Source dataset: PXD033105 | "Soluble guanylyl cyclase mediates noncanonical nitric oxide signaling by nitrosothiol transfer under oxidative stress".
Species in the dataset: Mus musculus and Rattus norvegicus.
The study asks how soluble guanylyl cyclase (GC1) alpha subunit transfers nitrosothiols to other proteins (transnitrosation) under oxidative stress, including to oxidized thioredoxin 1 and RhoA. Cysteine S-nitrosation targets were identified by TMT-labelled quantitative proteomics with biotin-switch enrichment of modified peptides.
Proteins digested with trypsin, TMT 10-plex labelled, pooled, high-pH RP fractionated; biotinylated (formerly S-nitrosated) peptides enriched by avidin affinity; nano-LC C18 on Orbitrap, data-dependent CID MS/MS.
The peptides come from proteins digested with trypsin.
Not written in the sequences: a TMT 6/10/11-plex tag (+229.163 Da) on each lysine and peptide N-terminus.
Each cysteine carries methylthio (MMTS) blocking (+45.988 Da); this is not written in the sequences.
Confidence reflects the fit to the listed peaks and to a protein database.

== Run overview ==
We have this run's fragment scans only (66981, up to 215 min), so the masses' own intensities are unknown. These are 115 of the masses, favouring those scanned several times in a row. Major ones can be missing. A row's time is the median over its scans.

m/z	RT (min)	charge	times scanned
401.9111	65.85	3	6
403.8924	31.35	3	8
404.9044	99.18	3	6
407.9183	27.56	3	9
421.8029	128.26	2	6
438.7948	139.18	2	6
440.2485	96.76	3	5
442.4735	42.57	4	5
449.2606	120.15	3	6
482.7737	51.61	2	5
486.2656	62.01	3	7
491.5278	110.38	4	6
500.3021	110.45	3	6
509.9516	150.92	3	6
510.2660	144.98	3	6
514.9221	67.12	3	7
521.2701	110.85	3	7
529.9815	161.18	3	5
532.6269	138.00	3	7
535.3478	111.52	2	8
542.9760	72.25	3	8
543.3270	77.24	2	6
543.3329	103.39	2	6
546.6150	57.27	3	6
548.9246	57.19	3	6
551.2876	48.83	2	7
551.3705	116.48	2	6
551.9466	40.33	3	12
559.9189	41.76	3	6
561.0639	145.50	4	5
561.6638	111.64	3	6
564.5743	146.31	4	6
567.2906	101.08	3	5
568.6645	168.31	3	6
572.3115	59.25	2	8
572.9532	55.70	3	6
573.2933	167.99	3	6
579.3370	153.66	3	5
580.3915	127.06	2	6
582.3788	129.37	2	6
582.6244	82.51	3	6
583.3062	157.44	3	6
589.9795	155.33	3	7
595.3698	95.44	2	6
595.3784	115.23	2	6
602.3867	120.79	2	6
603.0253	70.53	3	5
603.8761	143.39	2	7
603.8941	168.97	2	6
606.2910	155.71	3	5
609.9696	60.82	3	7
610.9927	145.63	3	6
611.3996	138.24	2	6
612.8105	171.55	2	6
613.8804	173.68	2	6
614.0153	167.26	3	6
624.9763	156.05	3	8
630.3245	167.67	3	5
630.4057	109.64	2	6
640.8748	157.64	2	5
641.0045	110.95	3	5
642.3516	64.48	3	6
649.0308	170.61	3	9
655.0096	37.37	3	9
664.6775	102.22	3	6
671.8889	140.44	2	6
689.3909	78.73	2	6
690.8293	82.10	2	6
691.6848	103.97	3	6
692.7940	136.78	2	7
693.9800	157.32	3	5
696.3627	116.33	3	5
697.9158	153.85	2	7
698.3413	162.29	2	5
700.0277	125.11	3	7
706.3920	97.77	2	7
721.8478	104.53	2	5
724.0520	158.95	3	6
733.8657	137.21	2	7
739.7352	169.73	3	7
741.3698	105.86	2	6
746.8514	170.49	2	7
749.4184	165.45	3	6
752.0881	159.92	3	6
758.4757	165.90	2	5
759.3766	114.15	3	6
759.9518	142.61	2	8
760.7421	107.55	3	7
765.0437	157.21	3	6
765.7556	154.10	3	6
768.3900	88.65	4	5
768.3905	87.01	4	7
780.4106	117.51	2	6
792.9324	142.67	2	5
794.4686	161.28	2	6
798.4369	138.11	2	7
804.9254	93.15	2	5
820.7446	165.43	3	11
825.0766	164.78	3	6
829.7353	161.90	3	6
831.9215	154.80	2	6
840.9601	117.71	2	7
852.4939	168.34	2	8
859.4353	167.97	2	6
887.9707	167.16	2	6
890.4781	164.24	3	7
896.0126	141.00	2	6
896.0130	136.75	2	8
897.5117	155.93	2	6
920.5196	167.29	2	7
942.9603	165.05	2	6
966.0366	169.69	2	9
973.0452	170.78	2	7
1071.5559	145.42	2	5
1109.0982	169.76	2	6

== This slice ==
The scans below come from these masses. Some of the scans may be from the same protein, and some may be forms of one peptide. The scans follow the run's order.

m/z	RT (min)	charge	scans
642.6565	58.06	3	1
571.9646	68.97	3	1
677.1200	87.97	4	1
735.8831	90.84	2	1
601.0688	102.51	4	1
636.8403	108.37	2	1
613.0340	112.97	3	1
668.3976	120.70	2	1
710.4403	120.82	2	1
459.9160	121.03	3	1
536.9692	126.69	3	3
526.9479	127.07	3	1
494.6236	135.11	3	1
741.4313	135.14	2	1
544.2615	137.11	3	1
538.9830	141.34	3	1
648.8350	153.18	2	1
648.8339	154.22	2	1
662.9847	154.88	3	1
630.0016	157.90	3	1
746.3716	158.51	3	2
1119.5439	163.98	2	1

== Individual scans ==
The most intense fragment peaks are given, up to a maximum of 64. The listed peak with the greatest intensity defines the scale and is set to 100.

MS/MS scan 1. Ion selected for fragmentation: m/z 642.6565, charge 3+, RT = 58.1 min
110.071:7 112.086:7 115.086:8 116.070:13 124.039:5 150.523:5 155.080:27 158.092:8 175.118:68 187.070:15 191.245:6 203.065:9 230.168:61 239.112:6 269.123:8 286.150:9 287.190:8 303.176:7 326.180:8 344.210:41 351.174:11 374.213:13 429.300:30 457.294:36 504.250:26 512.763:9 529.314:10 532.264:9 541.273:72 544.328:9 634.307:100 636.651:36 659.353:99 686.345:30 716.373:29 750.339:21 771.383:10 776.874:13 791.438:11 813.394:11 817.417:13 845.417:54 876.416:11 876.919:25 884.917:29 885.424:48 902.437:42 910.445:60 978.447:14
Fragment matches: {"y1 +R": 175.118, "y2 +Q": 303.176, "y3 +A": 374.213, "y10^2": 512.763, "y11^2 +G": 541.273, "y13^2 +GE": 634.307, "b1 +G": 287.190, "b2 +G": 344.210, "b3 +L": 457.294, "b4 +S": 544.328, "b5 +D": 659.353, "b6 +G": 716.373, "b7 +E": 845.417, "b8 +G": 902.437, "b15^2": 776.874, "b17^2 +AQ": 876.416, "y1-NH3": 158.092, "y2-NH3": 286.150, "y8-NH3": 813.394, "y9-NH3": 910.445, "y10-NH3^2": 504.250, "y11-H2O^2": 532.264, "a3": 429.300, "a7": 817.417, "p-H2O^3": 636.651, "int(GP)": 155.080, "int(GE)": 187.070, "int(SD)": 203.065, "imm(R-NH3)": 112.086, "whole tag": 230.168}
Peptide call: GGLSDGEGPPGGRGEAQR
Chance of being right: 99%
Other contenders: n/a
Source protein: Synaptic vesicle glycoprotein 2A (Sv2a, Q02563, Rattus norvegicus)

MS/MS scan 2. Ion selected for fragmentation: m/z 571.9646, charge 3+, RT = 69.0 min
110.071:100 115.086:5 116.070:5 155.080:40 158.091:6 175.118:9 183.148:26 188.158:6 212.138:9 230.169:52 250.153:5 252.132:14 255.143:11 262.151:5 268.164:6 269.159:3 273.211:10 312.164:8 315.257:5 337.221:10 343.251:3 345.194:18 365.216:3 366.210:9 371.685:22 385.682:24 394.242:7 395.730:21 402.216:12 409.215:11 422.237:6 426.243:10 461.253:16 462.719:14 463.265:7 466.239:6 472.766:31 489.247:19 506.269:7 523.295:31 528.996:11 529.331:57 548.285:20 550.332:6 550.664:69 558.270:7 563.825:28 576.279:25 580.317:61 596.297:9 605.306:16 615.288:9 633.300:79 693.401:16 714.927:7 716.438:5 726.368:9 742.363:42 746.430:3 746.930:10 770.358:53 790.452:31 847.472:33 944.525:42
Fragment matches: {"y1 +R": 175.118, "y4 +PGP": 426.243, "y5 +P": 523.295, "y5^2": 262.151, "y6 +G": 580.317, "y7 +I": 693.401, "y8 +P": 790.452, "y8^2": 395.730, "y9 +G": 847.472, "y10 +P": 944.525, "y10^2": 472.766, "b1 +D": 345.194, "b2 +G": 402.216, "b3 +S": 489.247, "b4 +S": 576.279, "b5 +G": 633.300, "b6 +H": 770.358, "b6^2": 385.682, "b8^2 +PG": 462.719, "b11^2 +PIG": 596.297, "y1-NH3": 158.091, "y2-NH3": 255.143, "y3-NH3": 312.164, "y4-NH3": 409.215, "y5-NH3": 506.269, "b4-H2O": 558.270, "b5-H2O": 615.288, "a3": 461.253, "a4": 548.285, "a5": 605.306, "a6": 742.363, "int(PG)": 155.080, "int(PGP)": 252.132, "int(GPI)": 268.164, "int(PGPI)": 365.216, "int(PGPIG)": 422.237, "imm(H)": 110.071, "whole tag": 230.169}
Peptide call: DGSSGHPGPIGPPGPR
Chance of being right: 99%
Other contenders: n/a
Source protein: Collagen alpha-1(III) chain (Col3a1, P13941, Rattus norvegicus)

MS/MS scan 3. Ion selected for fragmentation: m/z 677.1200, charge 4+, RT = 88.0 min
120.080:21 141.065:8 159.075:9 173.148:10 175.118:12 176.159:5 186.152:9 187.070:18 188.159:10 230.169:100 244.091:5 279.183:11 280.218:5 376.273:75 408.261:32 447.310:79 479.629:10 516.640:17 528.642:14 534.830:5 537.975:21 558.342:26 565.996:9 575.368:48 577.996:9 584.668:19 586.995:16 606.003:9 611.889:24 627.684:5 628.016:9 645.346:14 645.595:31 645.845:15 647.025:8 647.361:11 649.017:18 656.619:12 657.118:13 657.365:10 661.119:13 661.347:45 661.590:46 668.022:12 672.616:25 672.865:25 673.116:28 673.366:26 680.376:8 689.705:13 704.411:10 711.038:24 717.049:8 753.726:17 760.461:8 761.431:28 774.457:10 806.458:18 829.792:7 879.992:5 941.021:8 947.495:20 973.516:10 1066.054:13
Fragment matches: {"y1 +K": 376.273, "y2 +A": 447.310, "y3 +Q": 575.368, "y4 +E": 704.411, "y5 +G": 761.431, "y7 +GE": 947.495, "b4^2": 611.889, "b4^3": 408.261, "b7^2 +M[Oxidation]NQ": 806.458, "b7^3": 537.975, "b8^2 +F": 879.992, "b8^3": 586.995, "b9^3 +G": 606.003, "b10^3 +E": 649.017, "b11^3 +G": 668.022, "b12^2 +E": 1066.054, "b12^3": 711.038, "b13^3 +Q": 753.726, "y3-NH3": 558.342, "p-CH4SO^4": 661.119, "p-H2O^4": 672.616, "p-NH3^4": 672.865, "int(GE-CO)": 159.075, "int(GE)": 187.070, "int(GEG)": 244.091, "imm(F)": 120.080, "whole tag": 230.169, "p-NH3^4+i": 673.116, "p-NH3^4+2i": 673.366}
Peptide call: KYKDM[Oxidation]NQFGEGEQAK
Chance of being right: 99%
Other contenders: n/a
Source protein: Vigilin (Hdlbp, Q9Z1A6, Rattus norvegicus)

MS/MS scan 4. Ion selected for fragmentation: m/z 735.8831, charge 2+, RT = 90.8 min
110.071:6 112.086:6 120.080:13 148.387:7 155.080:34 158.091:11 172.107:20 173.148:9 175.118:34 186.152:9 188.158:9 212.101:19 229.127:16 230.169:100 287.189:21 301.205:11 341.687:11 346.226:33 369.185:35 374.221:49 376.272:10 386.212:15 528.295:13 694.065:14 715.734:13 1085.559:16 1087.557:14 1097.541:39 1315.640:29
Fragment matches: {"y1 +R": 175.118, "y4 +PGG": 386.212, "y13": 1097.541, "b1 +G": 287.189, "b2 +S": 374.221, "b4 +PG": 528.295, "b11": 1085.559, "y1-NH3": 158.091, "y4-NH3": 369.185, "a2": 346.226, "int(PG)": 155.080, "int(PGG)": 212.101, "imm(R-NH3)": 112.086, "imm(F)": 120.080, "whole tag": 230.169}
Peptide call: GSPGGPGAAGFPGGR
Chance of being right: 90%
Other contenders: n/a
Source protein: Collagen alpha-1(III) chain (Col3a1, P13941, Rattus norvegicus)

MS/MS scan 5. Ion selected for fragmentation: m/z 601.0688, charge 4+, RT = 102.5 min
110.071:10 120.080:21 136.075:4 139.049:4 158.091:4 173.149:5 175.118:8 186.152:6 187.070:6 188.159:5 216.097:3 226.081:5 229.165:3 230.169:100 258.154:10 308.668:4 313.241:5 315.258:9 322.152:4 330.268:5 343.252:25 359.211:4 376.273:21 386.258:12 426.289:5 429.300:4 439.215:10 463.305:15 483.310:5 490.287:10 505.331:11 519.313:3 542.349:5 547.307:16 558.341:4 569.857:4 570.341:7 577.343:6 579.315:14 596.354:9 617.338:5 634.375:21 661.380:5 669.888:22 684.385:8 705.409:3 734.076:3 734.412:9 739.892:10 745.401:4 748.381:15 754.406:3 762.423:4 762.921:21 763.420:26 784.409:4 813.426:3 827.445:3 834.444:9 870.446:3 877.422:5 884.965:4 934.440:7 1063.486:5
Fragment matches: {"y1 +K": 376.273, "y2 +S": 463.305, "y3 +N": 577.343, "y6 +AEG": 834.444, "y7^2 +K": 596.354, "y8^2 +F": 669.888, "y9^2 +E": 734.412, "y10^2 +G": 762.921, "y11^2 +E": 827.445, "b1 +L": 343.252, "b2 +M[Oxidation]": 490.287, "b3 +G": 547.307, "b5 +SN": 748.381, "b6 +E": 877.422, "b7 +G": 934.440, "b8 +E": 1063.486, "b10^2 +FK": 784.409, "y4-NH3": 617.338, "y5-H2O": 745.401, "y8-NH3^2": 661.380, "y10-NH3^2": 754.406, "b2-CH4SO": 426.289, "b3-CH4SO": 483.310, "b4-CH4SO": 570.341, "b5-CH4SO": 684.385, "b6-CH4SO": 813.426, "b7-CH4SO": 870.446, "a1": 315.258, "a3": 519.313, "int(EG)": 187.070, "int(KA)": 429.300, "int(FK)": 505.331, "int(KAE)": 558.341, "int(EFK)": 634.375, "int(EFKA)": 705.409, "imm(F)": 120.080, "whole tag": 230.169, "y10^2+i": 763.420}
Peptide call: LM[Oxidation]GSNEGEFKAEGNSK
Chance of being right: 99%
Other contenders: n/a
Source protein: Collagen alpha-1(III) chain (Col3a1, P13941, Rattus norvegicus)

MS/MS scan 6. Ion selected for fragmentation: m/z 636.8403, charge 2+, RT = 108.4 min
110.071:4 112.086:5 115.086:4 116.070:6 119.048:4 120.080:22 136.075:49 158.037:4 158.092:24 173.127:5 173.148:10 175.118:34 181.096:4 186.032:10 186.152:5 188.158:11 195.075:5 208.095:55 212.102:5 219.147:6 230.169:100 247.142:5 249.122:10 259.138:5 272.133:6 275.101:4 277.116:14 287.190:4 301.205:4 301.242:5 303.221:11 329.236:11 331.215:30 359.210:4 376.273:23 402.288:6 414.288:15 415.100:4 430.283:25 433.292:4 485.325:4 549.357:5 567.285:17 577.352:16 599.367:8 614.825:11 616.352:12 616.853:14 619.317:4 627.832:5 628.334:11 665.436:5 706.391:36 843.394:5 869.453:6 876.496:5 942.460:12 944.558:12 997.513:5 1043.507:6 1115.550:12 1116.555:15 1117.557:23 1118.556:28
Fragment matches: {"y1 +R": 175.118, "y4 +YQT": 567.285, "y6 +FE": 843.394, "y7 +V": 942.460, "b1 +T": 331.215, "b2 +V": 430.283, "b3 +F": 577.352, "b4 +E": 706.391, "b5 +Y": 869.453, "b6 +Q": 997.513, "y1-NH3": 158.092, "y2-NH3": 259.138, "a1": 303.221, "a2": 402.288, "a3": 549.357, "p-H2O^2": 627.832, "imm(R-NH3)": 112.086, "imm(F)": 120.080, "imm(Y)": 136.075, "whole tag": 230.169}
Peptide call: TVFEYQTR
Chance of being right: 99%
Other contenders: n/a
Source protein: Collagen alpha-1(III) chain (Col3a1, P13941, Rattus norvegicus)

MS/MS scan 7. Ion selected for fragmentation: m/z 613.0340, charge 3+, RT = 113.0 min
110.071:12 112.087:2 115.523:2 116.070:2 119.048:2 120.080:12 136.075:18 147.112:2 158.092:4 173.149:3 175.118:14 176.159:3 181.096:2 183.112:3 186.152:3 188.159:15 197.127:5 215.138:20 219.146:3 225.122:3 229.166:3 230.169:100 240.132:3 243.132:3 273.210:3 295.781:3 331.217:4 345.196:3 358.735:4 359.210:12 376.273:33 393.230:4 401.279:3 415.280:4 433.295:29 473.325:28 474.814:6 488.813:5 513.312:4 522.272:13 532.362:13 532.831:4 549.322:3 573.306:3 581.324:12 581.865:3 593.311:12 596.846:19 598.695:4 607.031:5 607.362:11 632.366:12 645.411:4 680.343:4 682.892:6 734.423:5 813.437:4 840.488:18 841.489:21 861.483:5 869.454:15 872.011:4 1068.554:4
Fragment matches: {"y1 +K": 376.273, "y2 +P": 473.325, "y4 +AT": 645.411, "y6 +SE": 861.483, "b1 +E": 359.210, "b2^2 +K": 358.735, "b3^2 +I": 415.280, "b4^2 +F": 488.813, "b6^2 +SE": 596.846, "b7^2 +A": 632.366, "b8^2 +T": 682.892, "a1": 331.217, "p-H2O^3": 607.031, "p-NH3^3": 607.362, "imm(F)": 120.080, "whole tag": 230.169}
Peptide call: EKIFSEATPK
Chance of being right: 99%
Other contenders: n/a
Source protein: NAD-dependent protein deacetylase sirtuin-2 (Sirt2, Q5RJQ4, Rattus norvegicus)

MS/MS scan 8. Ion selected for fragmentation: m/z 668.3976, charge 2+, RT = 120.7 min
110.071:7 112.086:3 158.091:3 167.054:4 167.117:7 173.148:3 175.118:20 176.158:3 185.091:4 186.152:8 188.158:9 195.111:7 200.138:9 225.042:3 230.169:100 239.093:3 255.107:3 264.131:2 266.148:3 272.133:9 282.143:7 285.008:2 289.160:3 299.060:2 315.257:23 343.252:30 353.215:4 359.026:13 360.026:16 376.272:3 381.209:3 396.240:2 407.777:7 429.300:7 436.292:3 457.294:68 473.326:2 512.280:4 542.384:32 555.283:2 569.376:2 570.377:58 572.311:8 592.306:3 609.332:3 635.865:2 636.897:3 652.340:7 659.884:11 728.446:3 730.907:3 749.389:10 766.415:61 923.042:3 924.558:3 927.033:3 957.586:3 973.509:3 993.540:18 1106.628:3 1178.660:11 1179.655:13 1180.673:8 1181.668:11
Fragment matches: {"y1 +R": 175.118, "y2 +N": 289.160, "y5 +PSV": 572.311, "y7 +PP": 766.415, "y9 +NI": 993.540, "b1 +I": 343.252, "b2 +N": 457.294, "b3 +I": 570.377, "y1-NH3": 158.091, "y2-NH3": 272.133, "y5-NH3": 555.283, "y6-NH3": 652.340, "y7-NH3": 749.389, "a1": 315.257, "a2": 429.300, "a3": 542.384, "p-NH3^2": 659.884, "int(PP-CO)": 167.117, "int(PS)": 185.091, "int(PP)": 195.111, "int(PPS-H2O)": 264.131, "int(PPS)": 282.143, "int(PPSV)": 381.209, "int(PPPSVN)": 592.306, "imm(R-NH3)": 112.086, "whole tag": 230.169}
Peptide call: INIPPPSVNR
Chance of being right: 99%
Other contenders: n/a
Source protein: Vigilin (Hdlbp, Q9Z1A6, Rattus norvegicus)

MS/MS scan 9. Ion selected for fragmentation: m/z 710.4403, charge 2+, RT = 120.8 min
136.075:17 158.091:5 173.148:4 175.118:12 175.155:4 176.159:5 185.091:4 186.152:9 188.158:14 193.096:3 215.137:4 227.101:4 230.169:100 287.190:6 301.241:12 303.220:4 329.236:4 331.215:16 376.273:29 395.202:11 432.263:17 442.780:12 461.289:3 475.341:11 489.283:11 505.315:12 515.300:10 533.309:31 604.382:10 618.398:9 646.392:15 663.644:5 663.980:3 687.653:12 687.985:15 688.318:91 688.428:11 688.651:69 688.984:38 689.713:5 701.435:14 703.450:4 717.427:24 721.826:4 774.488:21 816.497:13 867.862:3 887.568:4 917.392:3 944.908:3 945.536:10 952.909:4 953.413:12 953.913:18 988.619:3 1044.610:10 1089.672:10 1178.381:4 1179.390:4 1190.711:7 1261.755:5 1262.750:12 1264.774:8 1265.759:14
Fragment matches: {"y1 +K": 376.273, "y2 +V": 475.341, "y3 +E": 604.382, "y4 +V": 703.450, "y5 +A": 774.488, "y6 +I": 887.568, "y7 +T": 988.619, "y8 +T": 1089.672, "b1 +T": 331.215, "b2 +T": 432.263, "b3 +T": 533.309, "b4 +I": 646.392, "b5 +A": 717.427, "b6 +V": 816.497, "b7 +E": 945.536, "b8 +V": 1044.610, "b3-H2O": 515.300, "a1": 303.220, "a3": 505.315, "a4": 618.398, "p-H2O^2": 701.435, "whole tag": 230.169}
Peptide call: TTTIAVEVK
Chance of being right: 99%
Other contenders: n/a
Source protein: Vigilin (Hdlbp, Q9Z1A6, Rattus norvegicus)

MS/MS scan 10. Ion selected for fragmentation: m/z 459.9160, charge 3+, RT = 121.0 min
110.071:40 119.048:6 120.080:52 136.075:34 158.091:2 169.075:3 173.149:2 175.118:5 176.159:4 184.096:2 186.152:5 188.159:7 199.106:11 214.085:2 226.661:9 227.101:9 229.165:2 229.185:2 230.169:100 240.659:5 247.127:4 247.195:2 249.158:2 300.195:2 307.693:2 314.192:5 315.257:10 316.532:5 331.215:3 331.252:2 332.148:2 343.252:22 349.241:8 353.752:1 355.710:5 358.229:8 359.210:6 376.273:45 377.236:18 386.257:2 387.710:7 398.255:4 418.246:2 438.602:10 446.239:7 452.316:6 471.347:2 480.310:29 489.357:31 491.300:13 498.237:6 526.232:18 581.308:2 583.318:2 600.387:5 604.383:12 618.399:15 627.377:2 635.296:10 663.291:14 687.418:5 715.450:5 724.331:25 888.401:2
Fragment matches: {"y1 +K": 376.273, "y2 +L": 489.357, "y3 +E": 618.399, "y4 +P": 715.450, "y4^2": 358.229, "b1 +F": 377.236, "b2 +C": 526.232, "b3 +H": 663.291, "b3^2": 332.148, "y2-H2O": 471.347, "y3-H2O": 600.387, "y5-NH3^2": 418.246, "a1": 349.241, "a2": 498.237, "a3": 635.296, "int(PE-CO)": 199.106, "int(PE)": 227.101, "imm(H)": 110.071, "imm(F)": 120.080, "whole tag": 230.169}
Peptide call: FCHPELK
Chance of being right: 99%
Other contenders: n/a
Source protein: Collagen alpha-1(III) chain (Col3a1, P13941, Rattus norvegicus)

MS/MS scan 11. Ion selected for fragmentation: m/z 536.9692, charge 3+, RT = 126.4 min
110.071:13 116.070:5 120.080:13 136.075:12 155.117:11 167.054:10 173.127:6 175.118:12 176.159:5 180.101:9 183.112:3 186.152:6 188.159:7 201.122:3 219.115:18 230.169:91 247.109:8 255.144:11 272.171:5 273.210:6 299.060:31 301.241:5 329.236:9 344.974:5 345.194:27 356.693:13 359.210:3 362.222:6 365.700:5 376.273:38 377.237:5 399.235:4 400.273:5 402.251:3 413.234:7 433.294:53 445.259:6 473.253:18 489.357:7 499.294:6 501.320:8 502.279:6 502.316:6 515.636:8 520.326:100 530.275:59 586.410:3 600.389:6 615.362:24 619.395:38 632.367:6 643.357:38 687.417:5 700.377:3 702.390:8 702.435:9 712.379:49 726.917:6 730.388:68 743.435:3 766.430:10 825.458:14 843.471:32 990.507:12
Fragment matches: {"y1 +K": 376.273, "y2 +G": 433.294, "y3 +S": 520.326, "y4 +V": 619.395, "y5 +M[Oxidation]": 766.430, "b1 +D": 345.194, "b2 +Q": 473.253, "b3 +G": 530.275, "b4 +L": 643.357, "b5 +S": 730.388, "b6 +I": 843.471, "b7 +M[Oxidation]": 990.507, "y3-H2O": 502.316, "y5-CH4SO": 702.435, "b5-H2O": 712.379, "b6-H2O": 825.458, "a2": 445.259, "a3": 502.279, "a4": 615.362, "a5": 702.390, "p-CH4SO^3": 515.636, "int(LS-CO)": 173.127, "int(LS-H2O)": 183.112, "int(LS)": 201.122, "int(M[Oxidation]V-CO)": 219.115, "int(M[Oxidation]V)": 247.109, "whole tag": 230.169}
Peptide call: DQGLSIM[Oxidation]VSGK
Chance of being right: 99%
Other contenders: n/a
Source protein: Vigilin (Hdlbp, Q9Z1A6, Rattus norvegicus)
Likely interfering peptide: VATVSLPR, charge 2, m/z 536.34; its peaks: y1 175.118, y2 272.171, b2 400.273, b3 501.320, b4 600.389, b5 687.417, y7 743.435

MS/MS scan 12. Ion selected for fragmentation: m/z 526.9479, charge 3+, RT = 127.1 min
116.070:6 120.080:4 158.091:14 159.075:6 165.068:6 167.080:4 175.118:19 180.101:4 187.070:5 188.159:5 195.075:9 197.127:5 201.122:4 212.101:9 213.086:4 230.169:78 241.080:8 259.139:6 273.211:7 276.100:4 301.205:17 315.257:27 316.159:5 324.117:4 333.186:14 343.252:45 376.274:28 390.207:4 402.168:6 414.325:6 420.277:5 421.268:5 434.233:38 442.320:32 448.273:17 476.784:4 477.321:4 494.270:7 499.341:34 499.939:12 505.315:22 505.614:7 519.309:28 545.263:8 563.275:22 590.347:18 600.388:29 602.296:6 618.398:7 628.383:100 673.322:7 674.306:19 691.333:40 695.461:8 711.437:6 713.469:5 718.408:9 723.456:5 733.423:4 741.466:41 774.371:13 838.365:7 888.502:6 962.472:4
Fragment matches: {"y1 +R": 175.118, "y3 +GT": 333.186, "y4 +T": 434.233, "y5 +E": 563.275, "y6 +Q": 691.333, "y7 +M[Oxidation]": 838.365, "b1 +L": 343.252, "b2 +V": 442.320, "b3 +G": 499.341, "b4 +E": 628.383, "b5 +I": 741.466, "b6 +M[Oxidation]": 888.502, "y1-NH3": 158.091, "y2-NH3": 259.139, "y3-NH3": 316.159, "y5-H2O": 545.263, "y6-H2O": 673.322, "y6-NH3": 674.306, "y7-CH4SO": 774.371, "b5-H2O": 723.456, "a1": 315.257, "a2": 414.325, "a4": 600.388, "a5": 713.469, "p-CH4SO^3": 505.614, "int(TG)": 159.075, "int(GE)": 187.070, "int(M[Oxidation]Q)": 276.100, "whole tag": 230.169}
Peptide call: LVGEIM[Oxidation]QETGTR
Chance of being right: 99%
Other contenders: n/a
Source protein: Vigilin (Hdlbp, Q9Z1A6, Rattus norvegicus)

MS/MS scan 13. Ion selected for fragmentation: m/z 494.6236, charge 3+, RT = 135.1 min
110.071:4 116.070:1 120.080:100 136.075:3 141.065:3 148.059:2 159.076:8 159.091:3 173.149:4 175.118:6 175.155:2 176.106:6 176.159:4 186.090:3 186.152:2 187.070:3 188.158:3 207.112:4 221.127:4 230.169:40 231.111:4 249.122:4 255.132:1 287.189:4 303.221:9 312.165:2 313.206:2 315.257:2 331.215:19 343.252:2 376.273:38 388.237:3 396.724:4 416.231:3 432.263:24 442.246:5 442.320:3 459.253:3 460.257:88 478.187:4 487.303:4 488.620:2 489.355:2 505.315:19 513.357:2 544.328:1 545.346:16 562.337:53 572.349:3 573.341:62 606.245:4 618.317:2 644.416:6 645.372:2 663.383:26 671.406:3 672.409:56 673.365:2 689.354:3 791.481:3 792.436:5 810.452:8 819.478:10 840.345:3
Fragment matches: {"y1 +K": 376.273, "y2 +E": 505.315, "y3 +G": 562.337, "y4 +T": 663.383, "y5 +F": 810.452, "b1 +T": 331.215, "b2 +E": 460.257, "b3 +I": 573.341, "b4 +V": 672.409, "b5 +F": 819.478, "y2-H2O": 487.303, "y3-H2O": 544.328, "y4-H2O": 645.372, "y5-H2O": 792.436, "y5-H2O^2": 396.724, "b2-H2O": 442.246, "a1": 303.221, "a2": 432.263, "a3": 545.346, "a4": 644.416, "a5": 791.481, "p-H2O^3": 488.620, "int(TG-H2O)": 141.065, "int(TG)": 159.076, "int(GE)": 187.070, "int(FT-CO)": 221.127, "int(FT-H2O)": 231.111, "int(FT)": 249.122, "imm(F)": 120.080, "whole tag": 230.169}
Peptide call: TEIVFTGEK
Chance of being right: 99%
Other contenders: n/a
Source protein: Vigilin (Hdlbp, Q9Z1A6, Rattus norvegicus)

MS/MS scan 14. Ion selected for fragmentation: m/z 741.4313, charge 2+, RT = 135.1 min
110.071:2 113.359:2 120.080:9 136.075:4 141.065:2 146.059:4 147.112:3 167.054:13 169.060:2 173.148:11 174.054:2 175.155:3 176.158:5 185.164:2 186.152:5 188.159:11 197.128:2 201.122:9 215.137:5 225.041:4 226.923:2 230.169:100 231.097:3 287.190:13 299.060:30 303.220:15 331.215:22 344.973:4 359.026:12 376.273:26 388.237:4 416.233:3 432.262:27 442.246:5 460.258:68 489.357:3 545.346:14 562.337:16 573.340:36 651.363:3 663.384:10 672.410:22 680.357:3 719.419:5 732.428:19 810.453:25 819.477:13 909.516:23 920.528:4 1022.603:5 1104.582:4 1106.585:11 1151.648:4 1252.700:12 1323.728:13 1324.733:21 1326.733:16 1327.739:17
Same neutral mass as scan 13, in a different charge state and at about the same time. Shared peaks include scan 13's b2, b3, b4, b5, y1, y3, y4 and y5.
Fragment matches: {"y1 +K": 376.273, "y3 +GE": 562.337, "y4 +T": 663.384, "y5 +F": 810.453, "y6 +V": 909.516, "y7 +I": 1022.603, "y8 +E": 1151.648, "b1 +T": 331.215, "b2 +E": 460.258, "b3 +I": 573.340, "b4 +V": 672.410, "b5 +F": 819.477, "b6 +T": 920.528, "b8 +GE": 1106.585, "b2-H2O": 442.246, "a1": 303.220, "a2": 432.262, "a3": 545.346, "p-H2O^2": 732.428, "imm(F)": 120.080, "whole tag": 230.169}
Peptide call: TEIVFTGEK
Chance of being right: 99%
Other contenders: n/a
Source protein: Vigilin (Hdlbp, Q9Z1A6, Rattus norvegicus)

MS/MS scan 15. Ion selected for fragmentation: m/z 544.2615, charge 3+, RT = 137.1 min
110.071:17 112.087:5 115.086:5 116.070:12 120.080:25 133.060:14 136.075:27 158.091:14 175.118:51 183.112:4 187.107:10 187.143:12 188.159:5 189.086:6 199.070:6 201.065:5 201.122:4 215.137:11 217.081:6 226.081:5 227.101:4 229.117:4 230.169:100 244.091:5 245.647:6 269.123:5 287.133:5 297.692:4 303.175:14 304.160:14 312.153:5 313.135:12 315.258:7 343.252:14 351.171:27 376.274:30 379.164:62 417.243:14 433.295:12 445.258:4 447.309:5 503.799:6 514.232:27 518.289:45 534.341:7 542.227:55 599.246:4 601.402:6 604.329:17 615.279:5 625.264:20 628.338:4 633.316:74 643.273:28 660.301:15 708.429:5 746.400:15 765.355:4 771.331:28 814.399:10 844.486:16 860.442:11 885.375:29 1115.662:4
Fragment matches: {"y1 +R": 175.118, "y2 +E": 304.160, "y3 +L": 417.243, "y4 +T": 518.289, "y5 +D": 633.316, "y6 +I": 746.400, "y7 +N": 860.442, "b1 +C": 379.164, "b2 +Y": 542.227, "b3 +T": 643.273, "b4 +Q": 771.331, "b5 +N": 885.375, "y1-NH3": 158.091, "y2-NH3": 287.133, "b3-H2O": 625.264, "a1": 351.171, "a2": 514.232, "a3": 615.279, "int(TL-CO)": 187.143, "int(DT-CO)": 189.086, "int(DT-H2O)": 199.070, "int(ID-CO)": 201.122, "int(TL)": 215.137, "int(DT)": 217.081, "int(ID)": 229.117, "imm(R-NH3)": 112.087, "imm(Y)": 136.075, "whole tag": 230.169}
Peptide call: CYTQNIDTLER
Chance of being right: 99%
Other contenders: n/a
Source protein: NAD-dependent protein deacetylase sirtuin-2 (Sirt2, Q5RJQ4, Rattus norvegicus)

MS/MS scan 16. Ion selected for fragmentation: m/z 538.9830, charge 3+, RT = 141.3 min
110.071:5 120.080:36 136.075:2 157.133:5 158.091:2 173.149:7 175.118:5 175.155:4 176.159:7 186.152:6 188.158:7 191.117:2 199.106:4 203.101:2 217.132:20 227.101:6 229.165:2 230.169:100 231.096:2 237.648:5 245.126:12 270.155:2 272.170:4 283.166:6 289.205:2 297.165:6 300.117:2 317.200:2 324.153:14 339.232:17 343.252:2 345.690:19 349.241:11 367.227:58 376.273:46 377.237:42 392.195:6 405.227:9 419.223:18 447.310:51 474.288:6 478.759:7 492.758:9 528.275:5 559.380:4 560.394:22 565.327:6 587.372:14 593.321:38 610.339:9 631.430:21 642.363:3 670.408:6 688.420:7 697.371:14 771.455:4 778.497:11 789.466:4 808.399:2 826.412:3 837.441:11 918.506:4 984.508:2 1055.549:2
Fragment matches: {"y1 +K": 376.273, "y2 +A": 447.310, "y3 +L": 560.394, "y4 +A": 631.430, "y5 +F": 778.497, "b1 +H": 367.227, "b3 +PE": 593.321, "b3^2": 297.165, "b4^2 +P": 345.690, "b5 +F": 837.441, "b5^2": 419.223, "b6 +F": 984.508, "b6^2": 492.758, "b7 +A": 1055.549, "b7^2": 528.275, "a1": 339.232, "a3": 565.327, "int(PE-CO)": 199.106, "int(PF-CO)": 217.132, "int(PE)": 227.101, "int(PF)": 245.126, "int(PEP)": 324.153, "int(PFF)": 392.195, "imm(H)": 110.071, "imm(F)": 120.080, "whole tag": 230.169}
Peptide call: HPEPFFALAK
Chance of being right: 99%
Other contenders: n/a
Source protein: NAD-dependent protein deacetylase sirtuin-2 (Sirt2, Q5RJQ4, Rattus norvegicus)

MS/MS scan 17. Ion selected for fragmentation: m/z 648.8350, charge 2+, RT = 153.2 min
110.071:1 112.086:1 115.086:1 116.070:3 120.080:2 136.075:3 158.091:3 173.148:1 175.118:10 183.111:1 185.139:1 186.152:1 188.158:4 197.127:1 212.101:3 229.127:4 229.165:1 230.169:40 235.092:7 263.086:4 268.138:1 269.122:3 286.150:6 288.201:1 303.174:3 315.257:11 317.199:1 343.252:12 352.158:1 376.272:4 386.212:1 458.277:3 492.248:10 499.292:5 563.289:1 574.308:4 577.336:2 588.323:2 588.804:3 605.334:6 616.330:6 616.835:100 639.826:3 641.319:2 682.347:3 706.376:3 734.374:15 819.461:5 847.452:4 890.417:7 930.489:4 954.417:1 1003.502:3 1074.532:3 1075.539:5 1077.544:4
Fragment matches: {"y1 +R": 175.118, "y2 +Q": 303.174, "y4 +IM[Oxidation]": 563.289, "y7 +CLE": 954.417, "b1 +I": 343.252, "b2 +C": 492.248, "b3 +L": 605.334, "b4 +E": 734.374, "b5 +I": 847.452, "y1-NH3": 158.091, "y2-NH3": 286.150, "y3-CH4SO": 386.212, "y4-CH4SO": 499.292, "y7-CH4SO": 890.417, "b6-CH4SO": 930.489, "a1": 315.257, "a3": 577.336, "a4": 706.376, "a5": 819.461, "p-CH4SO^2": 616.835, "p-H2O^2": 639.826, "imm(R-NH3)": 112.086, "whole tag": 230.169}
Peptide call: ICLEIM[Oxidation]QR
Chance of being right: 99%
Other contenders: n/a
Source protein: Vigilin (Hdlbp, Q9Z1A6, Rattus norvegicus)

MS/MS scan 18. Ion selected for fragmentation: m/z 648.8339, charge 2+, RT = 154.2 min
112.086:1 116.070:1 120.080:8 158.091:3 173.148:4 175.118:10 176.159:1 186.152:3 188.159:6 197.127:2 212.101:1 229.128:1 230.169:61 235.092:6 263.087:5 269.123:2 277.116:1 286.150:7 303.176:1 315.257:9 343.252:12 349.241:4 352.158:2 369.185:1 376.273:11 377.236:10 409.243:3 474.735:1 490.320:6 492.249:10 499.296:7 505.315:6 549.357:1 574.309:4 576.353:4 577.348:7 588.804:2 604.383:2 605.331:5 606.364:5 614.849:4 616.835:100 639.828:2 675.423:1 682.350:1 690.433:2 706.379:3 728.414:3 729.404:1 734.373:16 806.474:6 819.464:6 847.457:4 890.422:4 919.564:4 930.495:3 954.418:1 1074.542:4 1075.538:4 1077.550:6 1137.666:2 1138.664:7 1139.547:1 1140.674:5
Same precursor as scan 17. Shared peaks include scan 17's b1, b2, b3, b4, b5, y1, y2 and y7.
Fragment matches: {"y1 +R": 175.118, "y2 +Q": 303.176, "y7": 954.418, "b1 +I": 343.252, "b2 +C": 492.249, "b3 +L": 605.331, "b4 +E": 734.373, "b5 +I": 847.457, "y1-NH3": 158.091, "y2-NH3": 286.150, "y4-CH4SO": 499.296, "y7-CH4SO": 890.422, "b6-CH4SO": 930.495, "a1": 315.257, "a4": 706.379, "a5": 819.464, "p-CH4SO^2": 616.835, "p-H2O^2": 639.828, "imm(R-NH3)": 112.086, "whole tag": 230.169}
Peptide call: ICLEIM[Oxidation]QR
Chance of being right: 99%
Other contenders: n/a
Source protein: Vigilin (Hdlbp, Q9Z1A6, Rattus norvegicus)

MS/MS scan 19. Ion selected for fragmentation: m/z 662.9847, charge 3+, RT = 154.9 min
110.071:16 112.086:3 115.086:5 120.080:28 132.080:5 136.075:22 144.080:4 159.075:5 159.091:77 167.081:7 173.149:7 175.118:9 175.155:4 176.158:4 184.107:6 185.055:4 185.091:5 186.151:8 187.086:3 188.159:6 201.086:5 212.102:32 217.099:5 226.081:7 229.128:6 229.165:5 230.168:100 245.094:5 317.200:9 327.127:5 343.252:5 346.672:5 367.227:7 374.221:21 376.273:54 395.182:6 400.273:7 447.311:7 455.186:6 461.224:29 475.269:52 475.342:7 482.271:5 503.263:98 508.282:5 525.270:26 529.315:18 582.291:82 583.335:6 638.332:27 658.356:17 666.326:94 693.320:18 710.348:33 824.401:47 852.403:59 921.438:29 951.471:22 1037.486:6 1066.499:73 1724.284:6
Fragment matches: {"y1 +K": 376.273, "y2 +C": 525.270, "y3 +G": 582.291, "y4 +Q": 710.348, "y6 +PN": 921.438, "y6^2": 461.224, "b1 +S": 317.200, "b2 +G": 374.221, "b3 +E": 503.263, "b4 +Y": 666.326, "b5 +W": 852.403, "b6 +V": 951.471, "b7 +D": 1066.499, "y4-NH3": 693.320, "a3": 475.269, "a4": 638.332, "int(PN-CO)": 184.107, "int(PN)": 212.102, "int(DPN)": 327.127, "int(DPNQ)": 455.186, "imm(Y)": 136.075, "imm(W)": 159.091, "whole tag": 230.168}
Peptide call: SGEYWVDPNQGCK
Chance of being right: 99%
Other contenders: n/a
Source protein: Collagen alpha-1(III) chain (Col3a1, P13941, Rattus norvegicus)

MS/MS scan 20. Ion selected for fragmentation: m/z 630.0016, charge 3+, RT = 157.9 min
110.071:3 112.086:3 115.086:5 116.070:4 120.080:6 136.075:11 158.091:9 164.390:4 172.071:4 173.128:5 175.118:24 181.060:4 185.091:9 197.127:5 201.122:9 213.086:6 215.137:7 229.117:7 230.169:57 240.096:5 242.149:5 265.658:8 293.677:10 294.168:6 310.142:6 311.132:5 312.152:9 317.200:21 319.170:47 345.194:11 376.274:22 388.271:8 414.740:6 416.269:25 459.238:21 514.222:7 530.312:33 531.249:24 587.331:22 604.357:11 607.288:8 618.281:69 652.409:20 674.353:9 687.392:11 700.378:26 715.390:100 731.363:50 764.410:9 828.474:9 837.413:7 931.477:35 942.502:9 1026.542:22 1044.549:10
Fragment matches: {"y1 +R": 175.118, "y3 +GS": 319.170, "y5 +PD": 531.249, "y6 +S": 618.281, "y7 +I": 731.363, "y9 +SL": 931.477, "b1 +S": 317.200, "b2 +V": 416.269, "b3 +N": 530.312, "b4 +G": 587.331, "b5 +Q": 715.390, "b6 +I": 828.474, "b8 +ES": 1044.549, "y1-NH3": 158.091, "y5-NH3": 514.222, "b8-H2O": 1026.542, "a2": 388.271, "a5": 687.392, "int(NG)": 172.071, "int(SL-CO)": 173.128, "int(SP)": 185.091, "int(SL)": 201.122, "int(PD)": 213.086, "int(QI)": 242.149, "imm(R-NH3)": 112.086, "whole tag": 230.169}
Peptide call: SVNGQIESLISPDGSR
Chance of being right: 99%
Other contenders: n/a
Source protein: Collagen alpha-1(III) chain (Col3a1, P13941, Rattus norvegicus)

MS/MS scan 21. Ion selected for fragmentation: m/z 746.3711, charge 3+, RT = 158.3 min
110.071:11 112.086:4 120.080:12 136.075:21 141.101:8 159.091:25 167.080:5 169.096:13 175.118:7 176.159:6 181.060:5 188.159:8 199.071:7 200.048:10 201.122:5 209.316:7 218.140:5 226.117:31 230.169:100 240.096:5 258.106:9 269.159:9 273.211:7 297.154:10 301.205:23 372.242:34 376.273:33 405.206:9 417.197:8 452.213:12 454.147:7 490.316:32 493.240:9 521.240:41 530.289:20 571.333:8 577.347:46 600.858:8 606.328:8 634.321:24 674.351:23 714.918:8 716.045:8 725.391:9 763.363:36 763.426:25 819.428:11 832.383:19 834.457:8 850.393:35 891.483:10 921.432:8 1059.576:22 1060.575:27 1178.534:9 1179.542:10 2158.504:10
Fragment matches: {"y1 +K": 376.273, "y2 +N": 490.316, "y3 +S": 577.347, "y4 +W": 763.426, "y5 +A": 834.457, "y6 +G": 891.483, "y8 +PA": 1059.576, "y8^2": 530.289, "b1 +A": 301.205, "b2 +A": 372.242, "b3 +C": 521.240, "b4 +L": 634.321, "b5 +E": 763.363, "b6 +S": 850.393, "b7 +A": 921.432, "b9 +QE": 1178.534, "b6-H2O": 832.383, "a1": 273.211, "a3": 493.240, "a4": 606.328, "int(PA-CO)": 141.101, "int(PA)": 169.096, "int(PAG)": 226.117, "int(QE-H2O)": 240.096, "int(QE)": 258.106, "int(PAGA)": 297.154, "imm(W)": 159.091, "whole tag": 230.169, "y8+i": 1060.575, "b9+i": 1179.542}
Peptide call: AACLESAQEPAGAWSNK
Chance of being right: 99%
Other contenders: n/a
Source protein: Vigilin (Hdlbp, Q9Z1A6, Rattus norvegicus)

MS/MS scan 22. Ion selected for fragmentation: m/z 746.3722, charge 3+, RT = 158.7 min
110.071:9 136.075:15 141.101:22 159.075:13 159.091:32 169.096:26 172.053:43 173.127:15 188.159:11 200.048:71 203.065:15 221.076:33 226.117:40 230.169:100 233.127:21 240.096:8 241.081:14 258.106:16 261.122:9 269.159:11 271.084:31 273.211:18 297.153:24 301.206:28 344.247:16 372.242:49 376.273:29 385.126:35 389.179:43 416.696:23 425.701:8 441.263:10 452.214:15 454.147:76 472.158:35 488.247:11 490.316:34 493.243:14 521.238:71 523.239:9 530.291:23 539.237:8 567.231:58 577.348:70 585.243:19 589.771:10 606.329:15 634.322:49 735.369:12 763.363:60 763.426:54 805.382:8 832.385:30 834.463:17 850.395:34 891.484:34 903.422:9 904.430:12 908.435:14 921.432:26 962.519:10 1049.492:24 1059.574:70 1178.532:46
Same precursor as scan 21 and at about the same time. The peaks in common include scan 21's y1, y2, y3, y4, y5, y6, y8 and y8^2.
Fragment matches: {"y1 +K": 376.273, "y2 +N": 490.316, "y3 +S": 577.348, "y4 +W": 763.426, "y5 +A": 834.463, "y6 +G": 891.484, "y7 +A": 962.519, "y8 +P": 1059.574, "y8^2": 530.291, "b1 +A": 301.206, "b2 +A": 372.242, "b3 +C": 521.238, "b4 +L": 634.322, "b5 +E": 763.363, "b6 +S": 850.395, "b7 +A": 921.432, "b8 +Q": 1049.492, "b9 +E": 1178.532, "b6-H2O": 832.385, "b7-H2O": 903.422, "a1": 273.211, "a2": 344.247, "a3": 493.243, "a4": 606.329, "a5": 735.369, "int(PA-CO)": 141.101, "int(SA)": 159.075, "int(PA)": 169.096, "int(PAG)": 226.117, "int(QE-H2O)": 240.096, "int(QE)": 258.106, "int(PAGA)": 297.153, "imm(W)": 159.091, "whole tag": 230.169}
Peptide call: AACLESAQEPAGAWSNK
Chance of being right: 99%
Other contenders: n/a
Source protein: Vigilin (Hdlbp, Q9Z1A6, Rattus norvegicus)

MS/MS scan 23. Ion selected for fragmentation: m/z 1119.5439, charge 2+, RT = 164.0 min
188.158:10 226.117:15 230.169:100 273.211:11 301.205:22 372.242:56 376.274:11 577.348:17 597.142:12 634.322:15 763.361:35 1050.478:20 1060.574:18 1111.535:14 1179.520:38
Relative to scan 22, this peptide measures about 0.98 Da heavier. The peaks in common include scan 22's b1, b2, b4, b5, y1 and y3. Shifted by that mass: that scan's b8 to 1050.478, b9 to 1179.520.
Fragment matches: {"y1 +K": 376.274, "y3 +SN": 577.348, "b1 +A": 301.205, "b2 +A": 372.242, "b4 +CL": 634.322, "b5 +E": 763.361, "b8 +SAQ[Deamidated]": 1050.478, "b9 +E": 1179.520, "a1": 273.211, "int(PAG)": 226.117, "whole tag": 230.169}
Peptide call: AACLESAQ[Deamidated]EPAGAWSNK
Chance of being right: 80%
Other contenders: n/a
Source protein: Vigilin (Hdlbp, Q9Z1A6, Rattus norvegicus), if the peptide is right

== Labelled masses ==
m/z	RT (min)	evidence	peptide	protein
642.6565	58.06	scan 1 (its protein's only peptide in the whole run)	GGLSDGEGPPGGRGEAQR	Sv2a (rests on one peptide)
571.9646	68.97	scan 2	DGSSGHPGPIGPPGPR	Col3a1
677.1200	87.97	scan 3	KYKDM[Oxidation]NQFGEGEQAK	Hdlbp
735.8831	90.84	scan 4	GSPGGPGAAGFPGGR	Col3a1
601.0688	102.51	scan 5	LM[Oxidation]GSNEGEFKAEGNSK	Col3a1
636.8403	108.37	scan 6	TVFEYQTR	Col3a1
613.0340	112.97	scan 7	EKIFSEATPK	Sirt2
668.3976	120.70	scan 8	INIPPPSVNR	Hdlbp
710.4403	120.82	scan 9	TTTIAVEVK	Hdlbp
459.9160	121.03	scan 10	FCHPELK	Col3a1
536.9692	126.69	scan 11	DQGLSIM[Oxidation]VSGK	Hdlbp
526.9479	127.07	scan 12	LVGEIM[Oxidation]QETGTR	Hdlbp
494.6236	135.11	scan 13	TEIVFTGEK	Hdlbp
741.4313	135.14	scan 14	TEIVFTGEK	Hdlbp
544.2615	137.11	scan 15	CYTQNIDTLER	Sirt2
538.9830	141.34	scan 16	HPEPFFALAK	Sirt2
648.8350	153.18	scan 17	ICLEIM[Oxidation]QR	Hdlbp
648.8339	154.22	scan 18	ICLEIM[Oxidation]QR	Hdlbp
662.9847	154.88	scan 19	SGEYWVDPNQGCK	Col3a1
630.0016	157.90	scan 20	SVNGQIESLISPDGSR	Col3a1
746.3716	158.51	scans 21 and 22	AACLESAQEPAGAWSNK	Hdlbp
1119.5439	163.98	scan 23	AACLESAQ[Deamidated]EPAGAWSNK (uncertain)	Hdlbp, if the peptide is right

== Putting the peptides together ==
- Scans 2, 4, 5, 6, 10, 19 and 20: 7 peptides of Collagen alpha-1(III) chain (Col3a1, P13941, Rattus norvegicus). These scans cover residues 863-877, 1150-1165, 1237-1252, 1264-1283, 1389-1404 and 1424-1431 of its 1463 residues.
- Scans 3, 8, 9, 11, 12, 13, 14, 17, 18, 21 and 22: 8 peptides of Vigilin (Hdlbp, Q9Z1A6, Rattus norvegicus). These scans cover residues 51-67, 88-110, 122-132, 244-274 and 295-303 of its 1268 residues. Scan 23 may belong here too.
- Scans 7, 15 and 16: 3 peptides of NAD-dependent protein deacetylase sirtuin-2 (Sirt2, Q5RJQ4, Rattus norvegicus). These scans cover residues 90-99, 127-137 and 174-183 of its 350 residues.